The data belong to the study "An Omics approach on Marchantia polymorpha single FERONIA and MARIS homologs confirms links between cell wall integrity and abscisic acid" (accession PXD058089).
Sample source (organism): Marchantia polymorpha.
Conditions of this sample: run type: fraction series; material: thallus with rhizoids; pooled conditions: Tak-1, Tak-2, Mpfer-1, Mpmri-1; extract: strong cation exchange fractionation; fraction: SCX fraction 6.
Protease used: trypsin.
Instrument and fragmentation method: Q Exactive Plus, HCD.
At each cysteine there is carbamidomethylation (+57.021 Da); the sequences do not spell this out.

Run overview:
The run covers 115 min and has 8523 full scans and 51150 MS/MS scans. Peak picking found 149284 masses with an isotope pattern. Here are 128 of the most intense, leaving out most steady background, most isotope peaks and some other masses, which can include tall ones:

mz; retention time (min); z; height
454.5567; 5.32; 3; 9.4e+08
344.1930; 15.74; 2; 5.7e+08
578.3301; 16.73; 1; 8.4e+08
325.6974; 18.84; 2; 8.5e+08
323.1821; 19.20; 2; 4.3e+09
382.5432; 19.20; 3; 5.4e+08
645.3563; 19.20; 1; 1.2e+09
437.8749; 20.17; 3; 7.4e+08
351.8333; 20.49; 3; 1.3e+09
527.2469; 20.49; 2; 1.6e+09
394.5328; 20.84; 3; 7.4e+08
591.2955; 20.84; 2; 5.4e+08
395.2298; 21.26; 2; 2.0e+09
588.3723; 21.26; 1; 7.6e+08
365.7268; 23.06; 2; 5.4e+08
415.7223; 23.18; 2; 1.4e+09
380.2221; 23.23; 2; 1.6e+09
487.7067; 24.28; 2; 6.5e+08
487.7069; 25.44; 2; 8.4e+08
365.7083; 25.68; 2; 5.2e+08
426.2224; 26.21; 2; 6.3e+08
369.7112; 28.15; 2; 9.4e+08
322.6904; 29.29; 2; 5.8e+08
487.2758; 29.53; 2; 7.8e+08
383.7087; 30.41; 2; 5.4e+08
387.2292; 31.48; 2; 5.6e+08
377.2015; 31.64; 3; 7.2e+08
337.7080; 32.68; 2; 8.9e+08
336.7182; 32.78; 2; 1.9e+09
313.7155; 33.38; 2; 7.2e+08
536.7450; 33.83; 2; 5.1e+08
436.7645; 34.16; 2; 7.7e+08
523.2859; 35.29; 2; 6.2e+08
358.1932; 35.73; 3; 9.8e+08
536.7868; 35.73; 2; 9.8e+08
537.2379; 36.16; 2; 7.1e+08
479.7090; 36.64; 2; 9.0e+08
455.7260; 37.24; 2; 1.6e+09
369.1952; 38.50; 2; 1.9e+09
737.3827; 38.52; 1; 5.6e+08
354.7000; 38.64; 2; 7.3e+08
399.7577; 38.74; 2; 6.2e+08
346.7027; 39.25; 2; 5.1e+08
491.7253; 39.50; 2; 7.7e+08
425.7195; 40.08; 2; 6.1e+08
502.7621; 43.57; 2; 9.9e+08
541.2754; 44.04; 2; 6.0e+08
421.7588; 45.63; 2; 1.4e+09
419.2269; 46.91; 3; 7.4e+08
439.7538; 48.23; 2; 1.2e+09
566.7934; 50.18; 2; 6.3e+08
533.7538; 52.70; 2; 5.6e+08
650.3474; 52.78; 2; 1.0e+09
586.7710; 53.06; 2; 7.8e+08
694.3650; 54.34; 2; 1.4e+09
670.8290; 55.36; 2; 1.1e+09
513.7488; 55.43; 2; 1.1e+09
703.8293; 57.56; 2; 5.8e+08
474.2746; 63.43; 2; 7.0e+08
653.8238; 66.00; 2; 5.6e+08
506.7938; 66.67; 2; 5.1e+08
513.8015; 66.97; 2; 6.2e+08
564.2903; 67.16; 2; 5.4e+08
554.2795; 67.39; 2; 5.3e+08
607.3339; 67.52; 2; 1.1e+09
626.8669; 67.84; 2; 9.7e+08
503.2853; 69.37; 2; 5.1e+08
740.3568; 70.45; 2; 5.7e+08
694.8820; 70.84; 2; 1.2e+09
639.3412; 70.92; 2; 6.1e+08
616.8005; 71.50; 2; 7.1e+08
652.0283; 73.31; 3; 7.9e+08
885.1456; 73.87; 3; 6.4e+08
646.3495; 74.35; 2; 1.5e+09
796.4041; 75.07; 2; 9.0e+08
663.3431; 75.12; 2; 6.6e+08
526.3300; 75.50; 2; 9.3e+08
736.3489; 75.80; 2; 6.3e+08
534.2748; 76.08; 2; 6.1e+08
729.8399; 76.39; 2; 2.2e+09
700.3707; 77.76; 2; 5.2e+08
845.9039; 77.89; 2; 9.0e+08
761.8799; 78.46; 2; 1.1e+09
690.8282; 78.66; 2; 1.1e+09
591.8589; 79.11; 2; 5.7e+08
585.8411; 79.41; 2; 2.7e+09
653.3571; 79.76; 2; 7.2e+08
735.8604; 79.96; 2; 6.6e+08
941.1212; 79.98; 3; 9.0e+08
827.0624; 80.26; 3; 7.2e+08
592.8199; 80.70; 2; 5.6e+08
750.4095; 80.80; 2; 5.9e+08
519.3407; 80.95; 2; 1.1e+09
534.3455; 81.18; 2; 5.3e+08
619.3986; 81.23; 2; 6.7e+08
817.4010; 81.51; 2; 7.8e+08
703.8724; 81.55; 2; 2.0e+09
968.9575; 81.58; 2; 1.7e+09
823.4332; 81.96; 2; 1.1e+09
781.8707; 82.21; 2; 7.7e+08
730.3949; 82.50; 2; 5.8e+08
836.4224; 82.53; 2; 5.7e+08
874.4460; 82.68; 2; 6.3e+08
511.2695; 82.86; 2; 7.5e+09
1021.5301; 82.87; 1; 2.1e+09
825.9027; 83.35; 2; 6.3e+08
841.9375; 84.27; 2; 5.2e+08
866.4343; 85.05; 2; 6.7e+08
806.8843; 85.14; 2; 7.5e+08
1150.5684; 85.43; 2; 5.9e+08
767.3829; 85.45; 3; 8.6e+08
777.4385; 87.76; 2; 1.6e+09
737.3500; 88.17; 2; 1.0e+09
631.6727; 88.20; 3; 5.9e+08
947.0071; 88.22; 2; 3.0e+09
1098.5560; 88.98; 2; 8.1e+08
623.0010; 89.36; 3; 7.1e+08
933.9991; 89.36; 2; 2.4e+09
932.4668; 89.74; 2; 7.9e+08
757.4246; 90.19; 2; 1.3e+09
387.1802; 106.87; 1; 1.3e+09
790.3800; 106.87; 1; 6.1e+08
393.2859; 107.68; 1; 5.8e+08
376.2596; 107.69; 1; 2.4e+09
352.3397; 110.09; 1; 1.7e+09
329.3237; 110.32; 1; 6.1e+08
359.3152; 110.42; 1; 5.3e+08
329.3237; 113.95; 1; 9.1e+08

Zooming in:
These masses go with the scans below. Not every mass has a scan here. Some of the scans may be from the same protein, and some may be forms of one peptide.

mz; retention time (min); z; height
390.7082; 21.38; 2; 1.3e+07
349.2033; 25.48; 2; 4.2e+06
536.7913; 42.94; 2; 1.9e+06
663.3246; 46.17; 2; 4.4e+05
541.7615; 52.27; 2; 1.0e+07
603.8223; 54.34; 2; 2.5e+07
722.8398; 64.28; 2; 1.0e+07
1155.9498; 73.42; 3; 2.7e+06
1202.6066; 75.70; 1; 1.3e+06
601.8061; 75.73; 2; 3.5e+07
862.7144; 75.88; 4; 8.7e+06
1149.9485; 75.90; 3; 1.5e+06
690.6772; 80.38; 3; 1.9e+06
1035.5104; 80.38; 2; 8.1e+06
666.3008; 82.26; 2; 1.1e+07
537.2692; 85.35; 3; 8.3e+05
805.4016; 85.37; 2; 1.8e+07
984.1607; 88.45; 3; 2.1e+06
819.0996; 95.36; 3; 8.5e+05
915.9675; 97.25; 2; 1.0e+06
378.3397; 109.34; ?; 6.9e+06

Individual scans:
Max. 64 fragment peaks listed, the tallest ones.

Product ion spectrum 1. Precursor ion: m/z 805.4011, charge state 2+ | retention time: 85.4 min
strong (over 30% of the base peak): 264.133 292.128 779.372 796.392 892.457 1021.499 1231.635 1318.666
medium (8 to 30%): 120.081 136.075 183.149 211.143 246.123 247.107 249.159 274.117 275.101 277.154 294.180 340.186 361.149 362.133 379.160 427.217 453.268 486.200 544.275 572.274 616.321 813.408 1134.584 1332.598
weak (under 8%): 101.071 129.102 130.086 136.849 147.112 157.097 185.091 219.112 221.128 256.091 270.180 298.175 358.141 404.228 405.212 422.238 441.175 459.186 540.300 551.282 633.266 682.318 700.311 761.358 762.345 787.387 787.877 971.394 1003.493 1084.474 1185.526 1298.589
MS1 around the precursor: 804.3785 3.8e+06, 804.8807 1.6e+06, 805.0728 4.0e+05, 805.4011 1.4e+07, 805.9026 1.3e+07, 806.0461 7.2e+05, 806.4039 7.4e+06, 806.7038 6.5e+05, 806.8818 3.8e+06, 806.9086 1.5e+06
Proposed peptides:
1) QYSPIELPMEQFK [very high, 99%]
From: Aldehyde dehydrogenase domain-containing protein (Mp_3g17400, A0AAF6B1U3)
Marked peaks:
| m/z | ion |
|---|---|
| 779.372 | y6 |
| 1231.635 | y10 |
| 796.392 | parent-H2O(2+) |
| 264.133 | a2 |
| 1318.666 | y11 |
| 292.128 | b2 |
| 892.457 | y7 |
| 1021.499 | y8 |
| 379.160 | b3 |
| 183.149 | internal-PI-CO |
| 340.186 | internal-PIE |
| 361.149 | b3-H2O |
| 136.075 | immonium Y |
| 274.117 | b2-H2O |
| 275.101 | b2-NH3 |
| 616.321 | y10(2+) |
| 211.143 | internal-PI |
| 1134.584 | y9 |
| 120.081 | immonium F |
| 572.274 | b5-NH3 |
| 362.133 | b3-NH3 |
| 427.217 | internal-SPIE |
| 486.200 | internal-PMEQ |
| 277.154 | y2-NH3 |
| 294.180 | y2 |
| 453.268 | internal-PIEL |
| 813.408 | b7-H2O |
| 147.112 | y1 |
| 1003.493 | y8-H2O |
| 101.071 | a1 |
| 551.282 | y4 |
| 459.186 | b4-NH3 |
| 422.238 | y3 |
| 633.266 | internal-PMEQF |
| 129.102 | y1-H2O |
| 358.141 | internal-PME |
| 405.212 | y3-NH3 |
| 298.175 | internal-SPI |
| 762.345 | y6-NH3 |
| 185.091 | internal-SP |
| 682.318 | y5 |
| 157.097 | internal-SP-CO |
| 761.358 | y6-H2O |
| 404.228 | y3-H2O |
| 130.086 | y1-NH3 |

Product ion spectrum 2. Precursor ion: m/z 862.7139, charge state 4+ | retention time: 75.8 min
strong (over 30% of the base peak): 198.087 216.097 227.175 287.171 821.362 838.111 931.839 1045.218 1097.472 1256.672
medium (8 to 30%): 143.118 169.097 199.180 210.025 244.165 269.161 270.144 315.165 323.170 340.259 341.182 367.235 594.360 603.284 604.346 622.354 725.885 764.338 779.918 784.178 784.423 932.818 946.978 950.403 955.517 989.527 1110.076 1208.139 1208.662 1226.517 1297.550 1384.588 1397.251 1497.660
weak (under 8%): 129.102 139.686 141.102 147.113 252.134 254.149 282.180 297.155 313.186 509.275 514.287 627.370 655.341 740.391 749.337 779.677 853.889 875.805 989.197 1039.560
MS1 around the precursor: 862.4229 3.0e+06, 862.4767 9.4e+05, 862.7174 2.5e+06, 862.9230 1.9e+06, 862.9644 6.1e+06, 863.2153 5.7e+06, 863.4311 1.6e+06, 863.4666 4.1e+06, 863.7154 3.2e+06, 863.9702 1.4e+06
Proposed peptides:
1) GSAVPATAPALPPVPTKPMVDSRPPAPTAAPSSSPK [high, 90%]
From: Lipoyl-binding domain-containing protein (AXG93_2210s1080, A0A176VWN7)
Marked peaks:
| m/z | ion |
|---|---|
| 1256.672 | y25(2+) |
| 838.111 | y25(3+) |
| 931.839 | y28(3+) |
| 198.087 | b3-H2O |
| 216.097 | b3 |
| 1045.218 | y32(3+) |
| 287.171 | a4 |
| 341.182 | internal-PATA |
| 725.885 | y15(2+) |
| 315.165 | b4 |
| 270.144 | internal-PAT |
| 1110.076 | y22(2+) |
| 946.978 | y19(2+) |
| 169.097 | internal-PA |
| 1397.251 | y28(2+) |
| 955.517 | y29(3+) |
| 989.527 | y30(3+) iso1 |
| 244.165 | y2 |
| 1208.139 | y24(2+) |
| 297.155 | b4-H2O |
| 655.341 | b8 |
| 129.102 | y1-H2O |
| 509.275 | internal-PATAPA |
| 282.180 | internal-PAL |
| 252.134 | internal-PAT-H2O |
| 875.805 | y26(3+) |
| 313.186 | y3-H2O |
| 740.391 | y22(3+) |
| 147.113 | y1 |
| 989.197 | y30(3+) |
| 141.102 | internal-PA-CO |
Apparently also in the isolation window: LLISAEFEGGSDESAAK (2+), giving b2 227.175, b3 340.259, b6 627.370, y8 764.338, y9 821.362, y10 950.403, y11 1097.472, y12 1226.517, y13 1297.550, y14 1384.588, y15 1497.660

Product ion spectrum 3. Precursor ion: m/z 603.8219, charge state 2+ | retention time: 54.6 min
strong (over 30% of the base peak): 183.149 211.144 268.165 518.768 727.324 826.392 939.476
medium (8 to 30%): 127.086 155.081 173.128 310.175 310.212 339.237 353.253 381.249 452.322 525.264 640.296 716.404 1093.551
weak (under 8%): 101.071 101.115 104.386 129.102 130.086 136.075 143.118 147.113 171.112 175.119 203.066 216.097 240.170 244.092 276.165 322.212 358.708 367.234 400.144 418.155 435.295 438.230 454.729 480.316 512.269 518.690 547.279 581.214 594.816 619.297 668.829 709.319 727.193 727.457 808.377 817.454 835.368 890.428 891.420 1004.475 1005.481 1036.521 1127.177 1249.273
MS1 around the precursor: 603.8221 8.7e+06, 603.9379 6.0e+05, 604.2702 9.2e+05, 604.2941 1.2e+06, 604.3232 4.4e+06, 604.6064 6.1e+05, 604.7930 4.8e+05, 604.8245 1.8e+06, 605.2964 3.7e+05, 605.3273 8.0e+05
Proposed peptides:
1) LGPLVSDSQYK [very high, 99%]
From: Aldehyde dehydrogenase domain-containing protein (Mp_3g17400, A0AAF6B1U3)
Marked peaks:
| m/z | ion |
|---|---|
| 826.392 | y7 |
| 727.324 | y6 |
| 518.768 | y9(2+) |
| 183.149 | internal-PL-CO |
| 211.144 | internal-PL |
| 268.165 | b3 |
| 939.476 | y8 |
| 155.081 | internal-GP |
| 353.253 | a4 |
| 525.264 | y4 |
| 1093.551 | y10 |
| 310.175 | y2 |
| 640.296 | y5 |
| 381.249 | b4 |
| 452.322 | a5 |
| 127.086 | internal-GP-CO |
| 310.212 | internal-PLV |
| 171.112 | b2 |
| 147.113 | y1 |
| 367.234 | internal-GPLV |
| 1036.521 | y9 |
| 129.102 | y1-H2O |
| 240.170 | a3 |
| 216.097 | internal-SQ |
| 547.279 | y10(2+) |
| 418.155 | internal-SDSQ |
| 136.075 | immonium Y |
| 480.316 | b5 |
| 143.118 | a2 |
| 512.269 | internal-PLVSD |
| 709.319 | y6-H2O |
| 101.071 | immonium Q |
| 438.230 | y3 |
| 594.816 | parent-H2O(2+) |
| 130.086 | y1-NH3 |
| 203.066 | internal-SD |
| 808.377 | y7-H2O |

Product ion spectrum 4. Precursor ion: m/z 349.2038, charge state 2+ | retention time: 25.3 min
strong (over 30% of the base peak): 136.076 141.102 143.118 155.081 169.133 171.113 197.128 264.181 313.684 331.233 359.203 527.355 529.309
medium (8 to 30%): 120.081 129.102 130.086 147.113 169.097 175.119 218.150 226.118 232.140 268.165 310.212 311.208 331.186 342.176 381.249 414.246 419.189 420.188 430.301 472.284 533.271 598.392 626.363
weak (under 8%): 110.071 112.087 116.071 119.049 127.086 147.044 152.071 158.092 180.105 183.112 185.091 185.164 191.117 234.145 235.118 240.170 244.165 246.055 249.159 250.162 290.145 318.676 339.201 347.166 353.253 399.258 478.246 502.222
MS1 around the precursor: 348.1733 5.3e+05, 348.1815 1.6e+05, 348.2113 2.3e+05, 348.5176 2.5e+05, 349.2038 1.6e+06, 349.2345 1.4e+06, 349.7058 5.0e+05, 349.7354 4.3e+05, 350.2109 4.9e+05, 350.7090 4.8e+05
Proposed peptides:
1) APGIPSR [high, 95%]
From: Aldehyde dehydrogenase domain-containing protein (Mp_3g17400, A0AAF6B1U3)
Marked peaks:
| m/z | ion |
|---|---|
| 529.309 | y5 |
| 359.203 | y3 |
| 313.684 | y6(2+) |
| 141.102 | a2 |
| 175.119 | y1 |
| 169.097 | b2 |
| 226.118 | b3 |
| 311.208 | a4 |
| 626.363 | y6 |
| 342.176 | y3-NH3 |
| 472.284 | y4 |
| 158.092 | y1-NH3 |
| 112.087 | immonium R-NH3 |
| 339.201 | b4 |
Apparently also in the isolation window: VAPVIAK (2+), giving y1 147.113, b2 171.113, y2 218.150, b3 268.165, y3 331.233, y4 430.301, y5 527.355, y6 598.392

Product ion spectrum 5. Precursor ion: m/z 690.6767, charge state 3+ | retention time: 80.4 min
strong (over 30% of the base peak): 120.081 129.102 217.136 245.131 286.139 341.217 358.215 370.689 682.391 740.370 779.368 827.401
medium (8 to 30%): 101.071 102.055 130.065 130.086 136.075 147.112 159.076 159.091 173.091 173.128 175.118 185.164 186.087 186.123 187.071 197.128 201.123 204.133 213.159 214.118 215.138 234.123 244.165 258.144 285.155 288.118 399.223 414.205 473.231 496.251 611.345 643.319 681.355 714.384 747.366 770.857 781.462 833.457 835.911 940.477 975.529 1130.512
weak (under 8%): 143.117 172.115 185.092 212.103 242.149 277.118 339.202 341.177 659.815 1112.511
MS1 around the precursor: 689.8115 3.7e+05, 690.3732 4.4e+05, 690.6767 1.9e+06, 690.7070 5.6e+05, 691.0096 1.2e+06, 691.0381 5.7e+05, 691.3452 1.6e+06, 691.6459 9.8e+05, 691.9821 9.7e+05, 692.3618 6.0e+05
Proposed peptides:
1) TGTNVQLETGEISPFYSAR [very high, 99%]
From: Malectin-like domain-containing protein (Mp_5g23240, A0AAF6BLE3)
Marked peaks:
| m/z | ion |
|---|---|
| 341.217 | internal-VQL |
| 740.370 | y6 |
| 827.401 | y7 |
| 370.689 | y6(2+) |
| 120.081 | immonium F |
| 643.319 | y5 |
| 136.075 | immonium Y |
| 175.118 | y1 |
| 496.251 | y4 |
| 102.055 | immonium E |
| 940.477 | y8 |
| 714.384 | b7 |
| 414.205 | y7(2+) |
| 473.231 | b5 |
| 101.071 | immonium Q |
| 288.118 | internal-ETG |
| 159.076 | b2 |
| 1112.511 | b11-H2O |

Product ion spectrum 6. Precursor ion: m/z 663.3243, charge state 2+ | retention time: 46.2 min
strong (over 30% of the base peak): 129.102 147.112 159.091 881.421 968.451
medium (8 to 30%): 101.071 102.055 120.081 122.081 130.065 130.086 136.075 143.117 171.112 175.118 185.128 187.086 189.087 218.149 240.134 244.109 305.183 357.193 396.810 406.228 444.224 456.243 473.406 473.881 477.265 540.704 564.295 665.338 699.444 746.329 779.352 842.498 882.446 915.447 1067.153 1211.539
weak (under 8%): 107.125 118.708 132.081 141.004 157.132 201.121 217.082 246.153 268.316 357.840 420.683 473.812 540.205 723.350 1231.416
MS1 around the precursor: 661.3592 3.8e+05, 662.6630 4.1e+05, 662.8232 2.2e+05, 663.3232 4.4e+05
Proposed peptides:
1) LGWSSETSATTGK picked at isotope +1 [very high, 99%]
From: RING-type E3 ubiquitin transferase (AXG93_1881s1050, A0A176W5T3)
Marked peaks:
| m/z | ion |
|---|---|
| 159.091 | immonium W |
| 129.102 | y1-H2O |
| 968.451 | y10 |
| 881.421 | y9 |
| 147.112 | y1 |
| 102.055 | immonium E |
| 665.338 | y7 |
| 1211.539 | y12 |
| 130.086 | y1-NH3 |
| 143.117 | a2 |
| 564.295 | y6 |
| 171.112 | b2 |
| 406.228 | y4 |
| 244.109 | internal-GW |
| 189.087 | internal-TS |
| 477.265 | y5 |
| 357.193 | b3 |
| 305.183 | y3 |
| 444.224 | b4 |
| 217.082 | internal-SE |

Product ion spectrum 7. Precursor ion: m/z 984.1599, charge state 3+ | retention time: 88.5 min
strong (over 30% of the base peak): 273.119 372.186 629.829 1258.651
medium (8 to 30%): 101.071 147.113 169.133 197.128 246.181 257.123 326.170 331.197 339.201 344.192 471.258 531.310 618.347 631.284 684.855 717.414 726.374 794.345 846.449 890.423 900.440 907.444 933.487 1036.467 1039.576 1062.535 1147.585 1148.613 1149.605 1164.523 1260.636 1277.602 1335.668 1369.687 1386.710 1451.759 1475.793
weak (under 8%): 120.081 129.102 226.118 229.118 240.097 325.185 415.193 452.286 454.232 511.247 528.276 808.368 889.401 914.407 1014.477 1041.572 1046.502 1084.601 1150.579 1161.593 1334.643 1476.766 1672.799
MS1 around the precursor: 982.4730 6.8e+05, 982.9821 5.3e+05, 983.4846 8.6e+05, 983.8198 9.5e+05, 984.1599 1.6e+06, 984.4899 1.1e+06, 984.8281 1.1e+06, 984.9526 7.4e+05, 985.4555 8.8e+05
Proposed peptides:
1) SGQVVCYLEQLGTQQPVESEVSGEVVK picked at isotope +1 [very high, 99%]
From: Lipoyl-binding domain-containing protein (AXG93_2210s1080, A0A176VWN7)
Marked peaks:
| m/z | ion |
|---|---|
| 1258.651 | y12 |
| 273.119 | b3 |
| 629.829 | y12(2+) |
| 372.186 | b4 |
| 1062.535 | y10 |
| 933.487 | y9 |
| 101.071 | immonium Q |
| 471.258 | b5 |
| 618.347 | y6 |
| 169.133 | internal-PV-CO |
| 1386.710 | y13 |
| 1164.523 | b10 |
| 684.855 | y13-H2O(2+) |
| 717.414 | y7 |
| 1369.687 | y13-NH3 |
| 257.123 | internal-QQ |
| 147.113 | y1 |
| 631.284 | b6 |
| 890.423 | b8-NH3 |
| 907.444 | b8 |
| 794.345 | b7 |
| 1036.467 | b9 |
| 197.128 | internal-PV |
| 1277.602 | b11 |
| 531.310 | y5 |
| 344.192 | a4 |
| 846.449 | y8 |
| 246.181 | y2 |
| 326.170 | internal-PVE |
| 1161.593 | y11 |
| 226.118 | internal-QP |
| 1334.643 | b12 |
| 129.102 | y1-H2O |
| 415.193 | internal-GTQQ |
| 229.118 | internal-VE |
| 325.185 | internal-QPV |
| 454.232 | b5-NH3 |

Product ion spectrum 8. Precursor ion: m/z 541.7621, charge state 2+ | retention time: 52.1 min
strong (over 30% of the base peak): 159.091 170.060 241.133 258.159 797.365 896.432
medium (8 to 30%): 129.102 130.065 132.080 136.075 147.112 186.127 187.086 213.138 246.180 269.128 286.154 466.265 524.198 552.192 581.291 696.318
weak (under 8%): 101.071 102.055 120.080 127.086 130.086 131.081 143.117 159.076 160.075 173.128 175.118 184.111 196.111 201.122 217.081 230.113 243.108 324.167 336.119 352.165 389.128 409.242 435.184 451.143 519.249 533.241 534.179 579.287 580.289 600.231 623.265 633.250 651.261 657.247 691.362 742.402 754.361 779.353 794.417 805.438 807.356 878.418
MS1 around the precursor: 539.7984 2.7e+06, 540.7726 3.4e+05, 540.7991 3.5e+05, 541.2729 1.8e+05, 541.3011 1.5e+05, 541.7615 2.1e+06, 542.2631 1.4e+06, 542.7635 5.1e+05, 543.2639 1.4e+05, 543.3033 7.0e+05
Proposed peptides:
1) WVTDDGYVK [very high, 99%]
From: Malectin-like domain-containing protein (Mp_5g23240, A0AAF6BLE3)
Marked peaks:
| m/z | ion |
|---|---|
| 797.365 | y7 |
| 258.159 | a2 |
| 159.091 | immonium W |
| 896.432 | y8 |
| 147.112 | y1 |
| 581.291 | y5 |
| 246.180 | y2 |
| 466.265 | y4 |
| 696.318 | y6 |
| 286.154 | b2 |
| 129.102 | y1-H2O |
| 136.075 | immonium Y |
| 130.086 | y1-NH3 |
| 533.241 | parent-NH3(2+) |
| 336.119 | internal-DGY |
| 389.128 | internal-TDDG |
| 779.353 | y7-H2O |
| 409.242 | y3 |
| 878.418 | y8-H2O |
| 451.143 | internal-DDGY |
| 173.128 | internal-VT-CO |
| 201.122 | internal-VT |
| 217.081 | internal-TD |
| 435.184 | internal-DGYV |

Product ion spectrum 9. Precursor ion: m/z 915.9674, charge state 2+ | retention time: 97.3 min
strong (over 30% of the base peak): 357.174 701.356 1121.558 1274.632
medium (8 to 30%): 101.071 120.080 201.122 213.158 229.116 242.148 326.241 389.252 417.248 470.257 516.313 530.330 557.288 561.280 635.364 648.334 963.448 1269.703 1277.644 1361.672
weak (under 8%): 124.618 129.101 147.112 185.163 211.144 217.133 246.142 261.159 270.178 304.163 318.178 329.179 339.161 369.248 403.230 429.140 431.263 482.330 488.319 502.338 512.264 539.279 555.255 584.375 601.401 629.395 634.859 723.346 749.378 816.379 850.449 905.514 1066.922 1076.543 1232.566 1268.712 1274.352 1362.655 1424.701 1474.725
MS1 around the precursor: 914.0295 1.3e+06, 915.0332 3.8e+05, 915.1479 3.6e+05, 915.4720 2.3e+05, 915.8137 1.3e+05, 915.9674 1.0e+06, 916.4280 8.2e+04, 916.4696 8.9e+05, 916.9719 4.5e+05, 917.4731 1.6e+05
Proposed peptides:
1) DIQLSPTIFDPGDWVK [very high, 99%]
From: RING-type E3 ubiquitin transferase (AXG93_1881s1050, A0A176W5T3)
Marked peaks:
| m/z | ion |
|---|---|
| 701.356 | y6 |
| 357.174 | b3 |
| 1274.632 | y11 |
| 201.122 | a2 |
| 1361.672 | y12 |
| 101.071 | immonium Q |
| 470.257 | b4 |
| 120.080 | immonium F |
| 229.116 | b2 |
| 963.448 | y8 |
| 557.288 | b5 |
| 329.179 | a3 |
| 816.379 | y7 |
| 539.279 | b5-H2O |
| 129.101 | y1-H2O |
| 147.112 | y1 |
| 555.255 | internal-PGDWV |
| 339.161 | b3-H2O |

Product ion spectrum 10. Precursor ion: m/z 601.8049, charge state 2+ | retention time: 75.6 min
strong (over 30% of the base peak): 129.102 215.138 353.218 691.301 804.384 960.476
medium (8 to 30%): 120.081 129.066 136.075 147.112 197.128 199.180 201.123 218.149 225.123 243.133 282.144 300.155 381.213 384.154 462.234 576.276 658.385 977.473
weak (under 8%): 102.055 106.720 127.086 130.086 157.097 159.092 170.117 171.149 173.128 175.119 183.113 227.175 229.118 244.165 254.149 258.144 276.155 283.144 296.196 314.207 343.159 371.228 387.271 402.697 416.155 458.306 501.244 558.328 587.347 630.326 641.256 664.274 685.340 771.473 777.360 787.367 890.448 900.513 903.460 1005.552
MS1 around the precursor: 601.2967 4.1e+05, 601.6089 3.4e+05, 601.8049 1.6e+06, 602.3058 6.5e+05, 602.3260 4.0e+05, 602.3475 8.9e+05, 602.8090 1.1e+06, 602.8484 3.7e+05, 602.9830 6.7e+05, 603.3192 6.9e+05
Proposed peptides:
1) EIGVLDNWEK [very high, 99%]
From: Cytochrome b5 heme-binding domain-containing protein (AXG93_3756s1250, A0A176VFD7)
Marked peaks:
| m/z | ion |
|---|---|
| 215.138 | a2 |
| 804.384 | y6 |
| 960.476 | y8 |
| 129.102 | y1-H2O |
| 691.301 | y5 |
| 576.276 | y4 |
| 381.213 | b4-H2O |
| 147.112 | y1 |
| 225.123 | b2-H2O |
| 243.133 | b2 |
| 462.234 | y3 |
| 282.144 | b3-H2O |
| 300.155 | b3 |
| 201.123 | internal-LD-CO |
| 276.155 | y2 |
| 130.086 | y1-NH3 |
| 258.144 | y2-H2O |
| 343.159 | internal-LDN |
| 903.460 | y7 |
| 157.097 | internal-GV |
| 102.055 | a1 |
| 229.118 | internal-LD |
| 159.092 | immonium W |
| 402.697 | y6(2+) |
| 787.367 | y6-NH3 |
| 416.155 | internal-DNW |

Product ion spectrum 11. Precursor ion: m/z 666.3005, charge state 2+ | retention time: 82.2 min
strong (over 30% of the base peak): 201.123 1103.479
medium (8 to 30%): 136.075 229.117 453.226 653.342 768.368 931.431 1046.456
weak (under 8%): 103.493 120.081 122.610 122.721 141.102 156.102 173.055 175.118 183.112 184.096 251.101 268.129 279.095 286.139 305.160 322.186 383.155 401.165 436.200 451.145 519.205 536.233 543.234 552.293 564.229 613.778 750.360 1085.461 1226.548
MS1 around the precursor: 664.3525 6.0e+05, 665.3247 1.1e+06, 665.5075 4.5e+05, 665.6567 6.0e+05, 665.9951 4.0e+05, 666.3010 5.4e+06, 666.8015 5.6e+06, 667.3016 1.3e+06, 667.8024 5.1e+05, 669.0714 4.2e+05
Proposed peptides:
1) DLGDYDTVMFR [very high, 99%]
From: NADH dehydrogenase [ubiquinone] 1 alpha subcomplex subunit 11 (AXG93_3036s1190, A0A176W9C0)
Marked peaks:
| m/z | ion |
|---|---|
| 201.123 | a2 |
| 1103.479 | y9 |
| 229.117 | b2 |
| 931.431 | y7 |
| 768.368 | y6 |
| 653.342 | y5 |
| 453.226 | y3 |
| 136.075 | immonium Y |
| 1046.456 | y8 |
| 175.118 | y1 |
| 286.139 | b3 |
| 401.165 | b4 |
| 322.186 | y2 |
| 552.293 | y4 |
| 279.095 | internal-DY |
| 120.081 | immonium F |
| 1085.461 | y9-H2O |
| 451.145 | internal-GDYD |
| 251.101 | internal-DY-CO |
| 436.200 | y3-NH3 |
| 383.155 | b4-H2O |
| 305.160 | y2-NH3 |
| 173.055 | internal-GD |
| 268.129 | b3-H2O |
| 750.360 | y6-H2O |
| 564.229 | b5 |
| 543.234 | y9-H2O(2+) |
| 536.233 | a5 |

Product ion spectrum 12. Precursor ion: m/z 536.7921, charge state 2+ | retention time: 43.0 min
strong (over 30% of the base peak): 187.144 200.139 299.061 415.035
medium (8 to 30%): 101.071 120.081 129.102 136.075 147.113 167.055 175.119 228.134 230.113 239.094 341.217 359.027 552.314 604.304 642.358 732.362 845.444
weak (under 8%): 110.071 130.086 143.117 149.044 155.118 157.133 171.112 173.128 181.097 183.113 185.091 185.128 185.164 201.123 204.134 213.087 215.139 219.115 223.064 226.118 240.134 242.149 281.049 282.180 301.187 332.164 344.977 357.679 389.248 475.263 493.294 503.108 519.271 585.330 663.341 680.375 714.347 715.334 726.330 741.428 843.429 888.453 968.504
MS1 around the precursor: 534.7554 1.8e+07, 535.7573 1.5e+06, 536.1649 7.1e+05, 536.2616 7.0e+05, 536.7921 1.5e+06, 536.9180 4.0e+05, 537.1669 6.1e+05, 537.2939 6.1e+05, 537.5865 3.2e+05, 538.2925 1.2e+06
Proposed peptides:
1) NLLQETAQR [high, 85%]
From: DRBM domain-containing protein (AXG93_3103s1030, A0A176WJF4)
Marked peaks:
| m/z | ion |
|---|---|
| 200.139 | a2 |
| 732.362 | y6 |
| 845.444 | y7 |
| 228.134 | b2 |
| 175.119 | y1 |
| 604.304 | y5 |
| 101.071 | immonium Q |
| 341.217 | b3 |
| 475.263 | y4 |
| 715.334 | y6-NH3 |
| 357.679 | y6-H2O(2+) |
| 714.347 | y6-H2O |
Apparently also in the isolation window: ETYQYTIR (2+), giving y3 389.248, y4 552.314, y5 680.375, y6 843.429

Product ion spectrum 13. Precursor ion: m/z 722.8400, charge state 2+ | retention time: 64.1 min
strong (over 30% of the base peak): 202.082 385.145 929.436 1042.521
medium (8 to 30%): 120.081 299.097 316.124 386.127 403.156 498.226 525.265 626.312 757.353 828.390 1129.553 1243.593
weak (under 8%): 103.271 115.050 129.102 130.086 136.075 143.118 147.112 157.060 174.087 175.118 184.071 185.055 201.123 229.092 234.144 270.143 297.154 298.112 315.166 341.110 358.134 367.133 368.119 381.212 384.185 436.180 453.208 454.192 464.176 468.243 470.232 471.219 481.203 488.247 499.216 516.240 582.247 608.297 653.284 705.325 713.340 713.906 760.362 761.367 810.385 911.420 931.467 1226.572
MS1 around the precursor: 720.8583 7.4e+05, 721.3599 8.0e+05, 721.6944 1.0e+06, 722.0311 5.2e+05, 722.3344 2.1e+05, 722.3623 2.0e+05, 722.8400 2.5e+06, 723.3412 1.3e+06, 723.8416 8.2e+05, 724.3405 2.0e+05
Proposed peptides:
1) SNNSITAMTGSFSK [very high, 99%]
From: Lipoyl-binding domain-containing protein (AXG93_2210s1080, A0A176VWN7)
Marked peaks:
| m/z | ion |
|---|---|
| 929.436 | y9 |
| 202.082 | b2 |
| 1042.521 | y10 |
| 385.145 | b4-H2O |
| 828.390 | y8 |
| 757.353 | y7 |
| 626.312 | y6 |
| 1129.553 | y11 |
| 403.156 | b4 |
| 525.265 | y5 |
| 316.124 | b3 |
| 1243.593 | y12 |
| 299.097 | b3-NH3 |
| 120.081 | immonium F |
| 498.226 | b5-H2O |
| 386.127 | b4-NH3 |
| 381.212 | y3 |
| 129.102 | y1-H2O |
| 147.112 | y1 |
| 185.055 | b2-NH3 |
| 234.144 | y2 |
| 911.420 | y9-H2O |
| 468.243 | y4 |
| 174.087 | a2 |
| 184.071 | b2-H2O |
| 201.123 | internal-SI |
| 297.154 | internal-NSI-H2O |
| 298.112 | b3-H2O |
| 130.086 | y1-NH3 |
| 516.240 | b5 |
| 488.247 | a5 |
| 1226.572 | y12-NH3 |
| 499.216 | b5-NH3 |
| 229.092 | internal-NN |
| 608.297 | y6-H2O |
| 315.166 | internal-NSI |
| 810.385 | y8-H2O |

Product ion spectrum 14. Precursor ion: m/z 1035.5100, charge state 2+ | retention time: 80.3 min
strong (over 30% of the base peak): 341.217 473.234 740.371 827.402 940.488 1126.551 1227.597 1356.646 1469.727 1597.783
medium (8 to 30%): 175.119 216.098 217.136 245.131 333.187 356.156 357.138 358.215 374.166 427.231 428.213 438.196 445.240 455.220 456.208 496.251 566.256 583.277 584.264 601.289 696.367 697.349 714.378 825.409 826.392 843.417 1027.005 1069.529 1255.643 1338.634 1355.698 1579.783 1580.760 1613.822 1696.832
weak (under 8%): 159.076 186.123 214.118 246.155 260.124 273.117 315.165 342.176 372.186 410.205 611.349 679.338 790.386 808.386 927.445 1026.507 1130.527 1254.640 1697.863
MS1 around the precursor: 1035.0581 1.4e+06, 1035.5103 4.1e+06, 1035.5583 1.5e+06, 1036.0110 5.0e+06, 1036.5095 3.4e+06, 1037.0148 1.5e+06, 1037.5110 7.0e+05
The same neutral mass as scan 5, in a different charge state and at about the same time. Recurring here: that scan's b2, b5, b7, y1, y4, y6, y7 and y8.
Proposed peptides:
1) TGTNVQLETGEISPFYSAR [very high, 99%]
From: Malectin-like domain-containing protein (Mp_5g23240, A0AAF6BLE3)
Marked peaks:
| m/z | ion |
|---|---|
| 1356.646 | y12 |
| 1227.597 | y11 |
| 827.402 | y7 |
| 1469.727 | y13 |
| 1126.551 | y10 |
| 740.371 | y6 |
| 1597.783 | y14 |
| 473.234 | b5 |
| 940.488 | y8 |
| 374.166 | b4 |
| 333.187 | y3 |
| 456.208 | b5-NH3 |
| 584.264 | b6-NH3 |
| 445.240 | a5 |
| 697.349 | b7-NH3 |
| 1580.760 | y14-NH3 |
| 1069.529 | y9 |
| 356.156 | b4-H2O |
| 601.289 | b6 |
| 455.220 | b5-H2O |
| 583.277 | b6-H2O |
| 714.378 | b7 |
| 696.367 | b7-H2O |
| 175.119 | y1 |
| 1338.634 | y12-H2O |
| 496.251 | y4 |
| 566.256 | internal-PFYSA |
| 826.392 | b8-NH3 |
| 825.409 | b8-H2O |
| 1579.783 | y14-H2O |
| 843.417 | b8 |
| 357.138 | b4-NH3 |
| 216.098 | internal-TN |
| 1027.005 | parent-H2O(2+) iso1 |
| 372.186 | internal-GTNV |
| 260.124 | b3 |
| 1130.527 | b11 |
| 186.123 | internal-NV-CO |
| 342.176 | internal-NVQ |
| 214.118 | internal-NV |
| 246.155 | y2 |
| 159.076 | b2 |
| 315.165 | internal-TNV |
| 273.117 | internal-GTN |
| 790.386 | y14-H2O(2+) |
| 1026.507 | parent-H2O(2+) |
| 927.445 | b9-NH3 |
Apparently also in the isolation window: MIIVGSITGNSNTVAGNVPPK (2+), giving b2 245.131, y3 341.217, b3 358.215, y6 611.349, y13 1254.640

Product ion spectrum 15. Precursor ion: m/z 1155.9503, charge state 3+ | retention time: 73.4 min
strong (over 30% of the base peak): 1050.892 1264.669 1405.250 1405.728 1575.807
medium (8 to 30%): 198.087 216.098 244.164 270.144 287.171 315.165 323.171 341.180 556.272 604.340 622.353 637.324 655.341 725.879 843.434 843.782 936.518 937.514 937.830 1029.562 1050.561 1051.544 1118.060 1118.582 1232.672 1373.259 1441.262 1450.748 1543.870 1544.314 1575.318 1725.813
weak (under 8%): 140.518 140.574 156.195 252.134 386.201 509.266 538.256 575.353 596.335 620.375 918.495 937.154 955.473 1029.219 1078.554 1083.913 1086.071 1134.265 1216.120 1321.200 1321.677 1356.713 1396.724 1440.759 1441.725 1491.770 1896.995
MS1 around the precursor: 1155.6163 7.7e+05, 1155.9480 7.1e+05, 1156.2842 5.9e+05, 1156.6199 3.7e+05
Proposed peptides:
1) GSAVPATAPALPPVPTKPM(+15.99)VDSRPPAPTAAPSSSPK picked at isotope +2 [high, 85%]
From: Lipoyl-binding domain-containing protein (AXG93_2210s1080, A0A176VWN7)
Marked peaks:
| m/z | ion |
|---|---|
| 1264.669 | y25(2+) |
| 1575.807 | y32(2+) iso1 |
| 1405.250 | y28(2+) |
| 198.087 | b3-H2O |
| 287.171 | a4 |
| 216.098 | b3 |
| 655.341 | b8 |
| 1441.262 | y29(2+) iso1 |
| 1575.318 | y32(2+) |
| 937.514 | b11 iso1 |
| 341.180 | internal-PATA |
| 637.324 | b8-H2O |
| 315.165 | b4 |
| 936.518 | b11 |
| 270.144 | internal-PAT |
| 1118.060 | y22(2+) |
| 725.879 | y15(2+) |
| 1450.748 | y15 |
| 244.164 | y2 |
| 918.495 | b11-H2O |
| 1440.759 | y29(2+) |
| 509.266 | internal-PATAPA |
| 620.375 | internal-PPVPTK |
| 1321.200 | y26(2+) |
| 575.353 | internal-PALPPV |
| 1216.120 | y24(2+) |
| 252.134 | internal-PAT-H2O |
| 1356.713 | y27(2+) |
| 1086.071 | y22-CH4SO(2+) |
| 1396.724 | y28-NH3(2+) |

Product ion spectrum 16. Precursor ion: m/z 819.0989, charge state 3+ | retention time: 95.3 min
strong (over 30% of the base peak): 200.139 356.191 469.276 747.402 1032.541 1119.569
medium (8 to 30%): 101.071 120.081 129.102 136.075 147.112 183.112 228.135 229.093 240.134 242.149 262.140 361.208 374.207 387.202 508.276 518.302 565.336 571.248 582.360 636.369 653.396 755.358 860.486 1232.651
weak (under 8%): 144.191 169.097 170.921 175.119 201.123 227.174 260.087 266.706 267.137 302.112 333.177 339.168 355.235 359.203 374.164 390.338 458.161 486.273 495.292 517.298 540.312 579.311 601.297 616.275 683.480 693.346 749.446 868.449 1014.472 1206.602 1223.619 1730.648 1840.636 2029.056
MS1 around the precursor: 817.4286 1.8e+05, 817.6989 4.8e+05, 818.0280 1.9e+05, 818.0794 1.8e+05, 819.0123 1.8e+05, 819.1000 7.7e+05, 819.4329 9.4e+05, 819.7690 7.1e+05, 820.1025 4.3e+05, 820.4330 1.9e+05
Proposed peptides:
1) NLQLLALDNNNLSGDIPAAFVDK [very high, 99%]
From: Malectin-like domain-containing protein (Mp_5g23240, A0AAF6BLE3)
Marked peaks:
| m/z | ion |
|---|---|
| 747.402 | y7 |
| 1119.569 | y11 |
| 356.191 | b3 |
| 200.139 | a2 |
| 1032.541 | y10 |
| 469.276 | b4 |
| 101.071 | immonium Q |
| 228.135 | b2 |
| 860.486 | y8 |
| 374.207 | y7(2+) |
| 508.276 | y4 |
| 653.396 | b6 |
| 582.360 | b5 |
| 361.208 | y3 |
| 240.134 | internal-PAA |
| 636.369 | b6-NH3 |
| 242.149 | internal-LQ |
| 120.081 | immonium F |
| 262.140 | y2 |
| 387.202 | internal-PAAF |
| 1232.651 | y12 |
| 147.112 | y1 |
| 129.102 | y1-H2O |
| 183.112 | internal-LS-H2O |
| 565.336 | b5-NH3 |
| 229.093 | internal-NN |
| 201.123 | internal-LS |
| 601.297 | internal-PAAFVD |
| 749.446 | b7-NH3 |
| 579.311 | y5 |
| 260.087 | internal-SGD |
| 355.235 | internal-LQL |
| 1206.602 | b11-NH3 |
| 486.273 | internal-PAAFV |
| 339.168 | b3-NH3 |
| 458.161 | internal-DNNN |
| 227.174 | internal-LL |
| 169.097 | internal-PA |

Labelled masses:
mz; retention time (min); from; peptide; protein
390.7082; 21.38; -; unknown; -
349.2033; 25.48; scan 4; APGIPSR; Aldehyde dehydrogenase domain-containing protein (A0AAF6B1U3)
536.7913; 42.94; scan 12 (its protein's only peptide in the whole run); NLLQETAQR; DRBM domain-containing protein (A0A176WJF4) (rests on one peptide)
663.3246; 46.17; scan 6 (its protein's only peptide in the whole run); LGWSSETSATTGK picked at isotope +1; RING-type E3 ubiquitin transferase (A0A176W5T3) (rests on one peptide)
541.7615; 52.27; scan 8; WVTDDGYVK; Malectin-like domain-containing protein (A0AAF6BLE3)
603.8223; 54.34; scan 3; LGPLVSDSQYK; Aldehyde dehydrogenase domain-containing protein (A0AAF6B1U3)
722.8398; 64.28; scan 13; SNNSITAMTGSFSK; Lipoyl-binding domain-containing protein (A0A176VWN7)
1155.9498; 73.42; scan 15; GSAVPATAPALPPVPTKPM(+15.99)VDSRPPAPTAAPSSSPK picked at isotope +2; Lipoyl-binding domain-containing protein (A0A176VWN7)
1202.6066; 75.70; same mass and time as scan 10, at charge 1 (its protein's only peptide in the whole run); EIGVLDNWEK; Cytochrome b5 heme-binding domain-containing protein (A0A176VFD7) (rests on one peptide)
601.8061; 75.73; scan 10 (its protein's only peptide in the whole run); EIGVLDNWEK; Cytochrome b5 heme-binding domain-containing protein (A0A176VFD7) (rests on one peptide)
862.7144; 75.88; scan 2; GSAVPATAPALPPVPTKPMVDSRPPAPTAAPSSSPK; Lipoyl-binding domain-containing protein (A0A176VWN7)
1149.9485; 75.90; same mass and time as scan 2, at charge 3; GSAVPATAPALPPVPTKPMVDSRPPAPTAAPSSSPK; Lipoyl-binding domain-containing protein (A0A176VWN7)
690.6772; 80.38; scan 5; TGTNVQLETGEISPFYSAR; Malectin-like domain-containing protein (A0AAF6BLE3)
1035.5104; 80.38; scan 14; TGTNVQLETGEISPFYSAR; Malectin-like domain-containing protein (A0AAF6BLE3)
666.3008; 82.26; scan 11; DLGDYDTVMFR; NADH dehydrogenase [ubiquinone] 1 alpha subcomplex subunit 11 (A0A176W9C0)
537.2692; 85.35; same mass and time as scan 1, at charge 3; QYSPIELPMEQFK; Aldehyde dehydrogenase domain-containing protein (A0AAF6B1U3)
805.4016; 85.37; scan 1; QYSPIELPMEQFK; Aldehyde dehydrogenase domain-containing protein (A0AAF6B1U3)
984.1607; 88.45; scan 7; SGQVVCYLEQLGTQQPVESEVSGEVVK picked at isotope +1; Lipoyl-binding domain-containing protein (A0A176VWN7)
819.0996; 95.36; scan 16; NLQLLALDNNNLSGDIPAAFVDK; Malectin-like domain-containing protein (A0AAF6BLE3)
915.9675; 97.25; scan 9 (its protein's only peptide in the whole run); DIQLSPTIFDPGDWVK; RING-type E3 ubiquitin transferase (A0A176W5T3) (rests on one peptide)
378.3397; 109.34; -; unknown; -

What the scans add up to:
- Scans 1, 3 and 4: 3 peptides of Aldehyde dehydrogenase domain-containing protein (Mp_3g17400, A0AAF6B1U3). These scans cover residues 2-8, 132-144 and 333-343 of its 503 residues.
- Scans 2, 7, 13 and 15: 3 peptides of Lipoyl-binding domain-containing protein (AXG93_2210s1080, A0A176VWN7). These scans cover residues 133-182 and 232-258 of its 292 residues.
- Scans 5, 8, 14 and 16: 3 peptides of Malectin-like domain-containing protein (Mp_5g23240, A0AAF6BLE3). These scans cover residues 50-77 and 461-483 of its 562 residues.
- Scans 6 and 9: 2 peptides of RING-type E3 ubiquitin transferase (AXG93_1881s1050, A0A176W5T3). These scans cover residues 1061-1076 and 1399-1411 of its 1839 residues.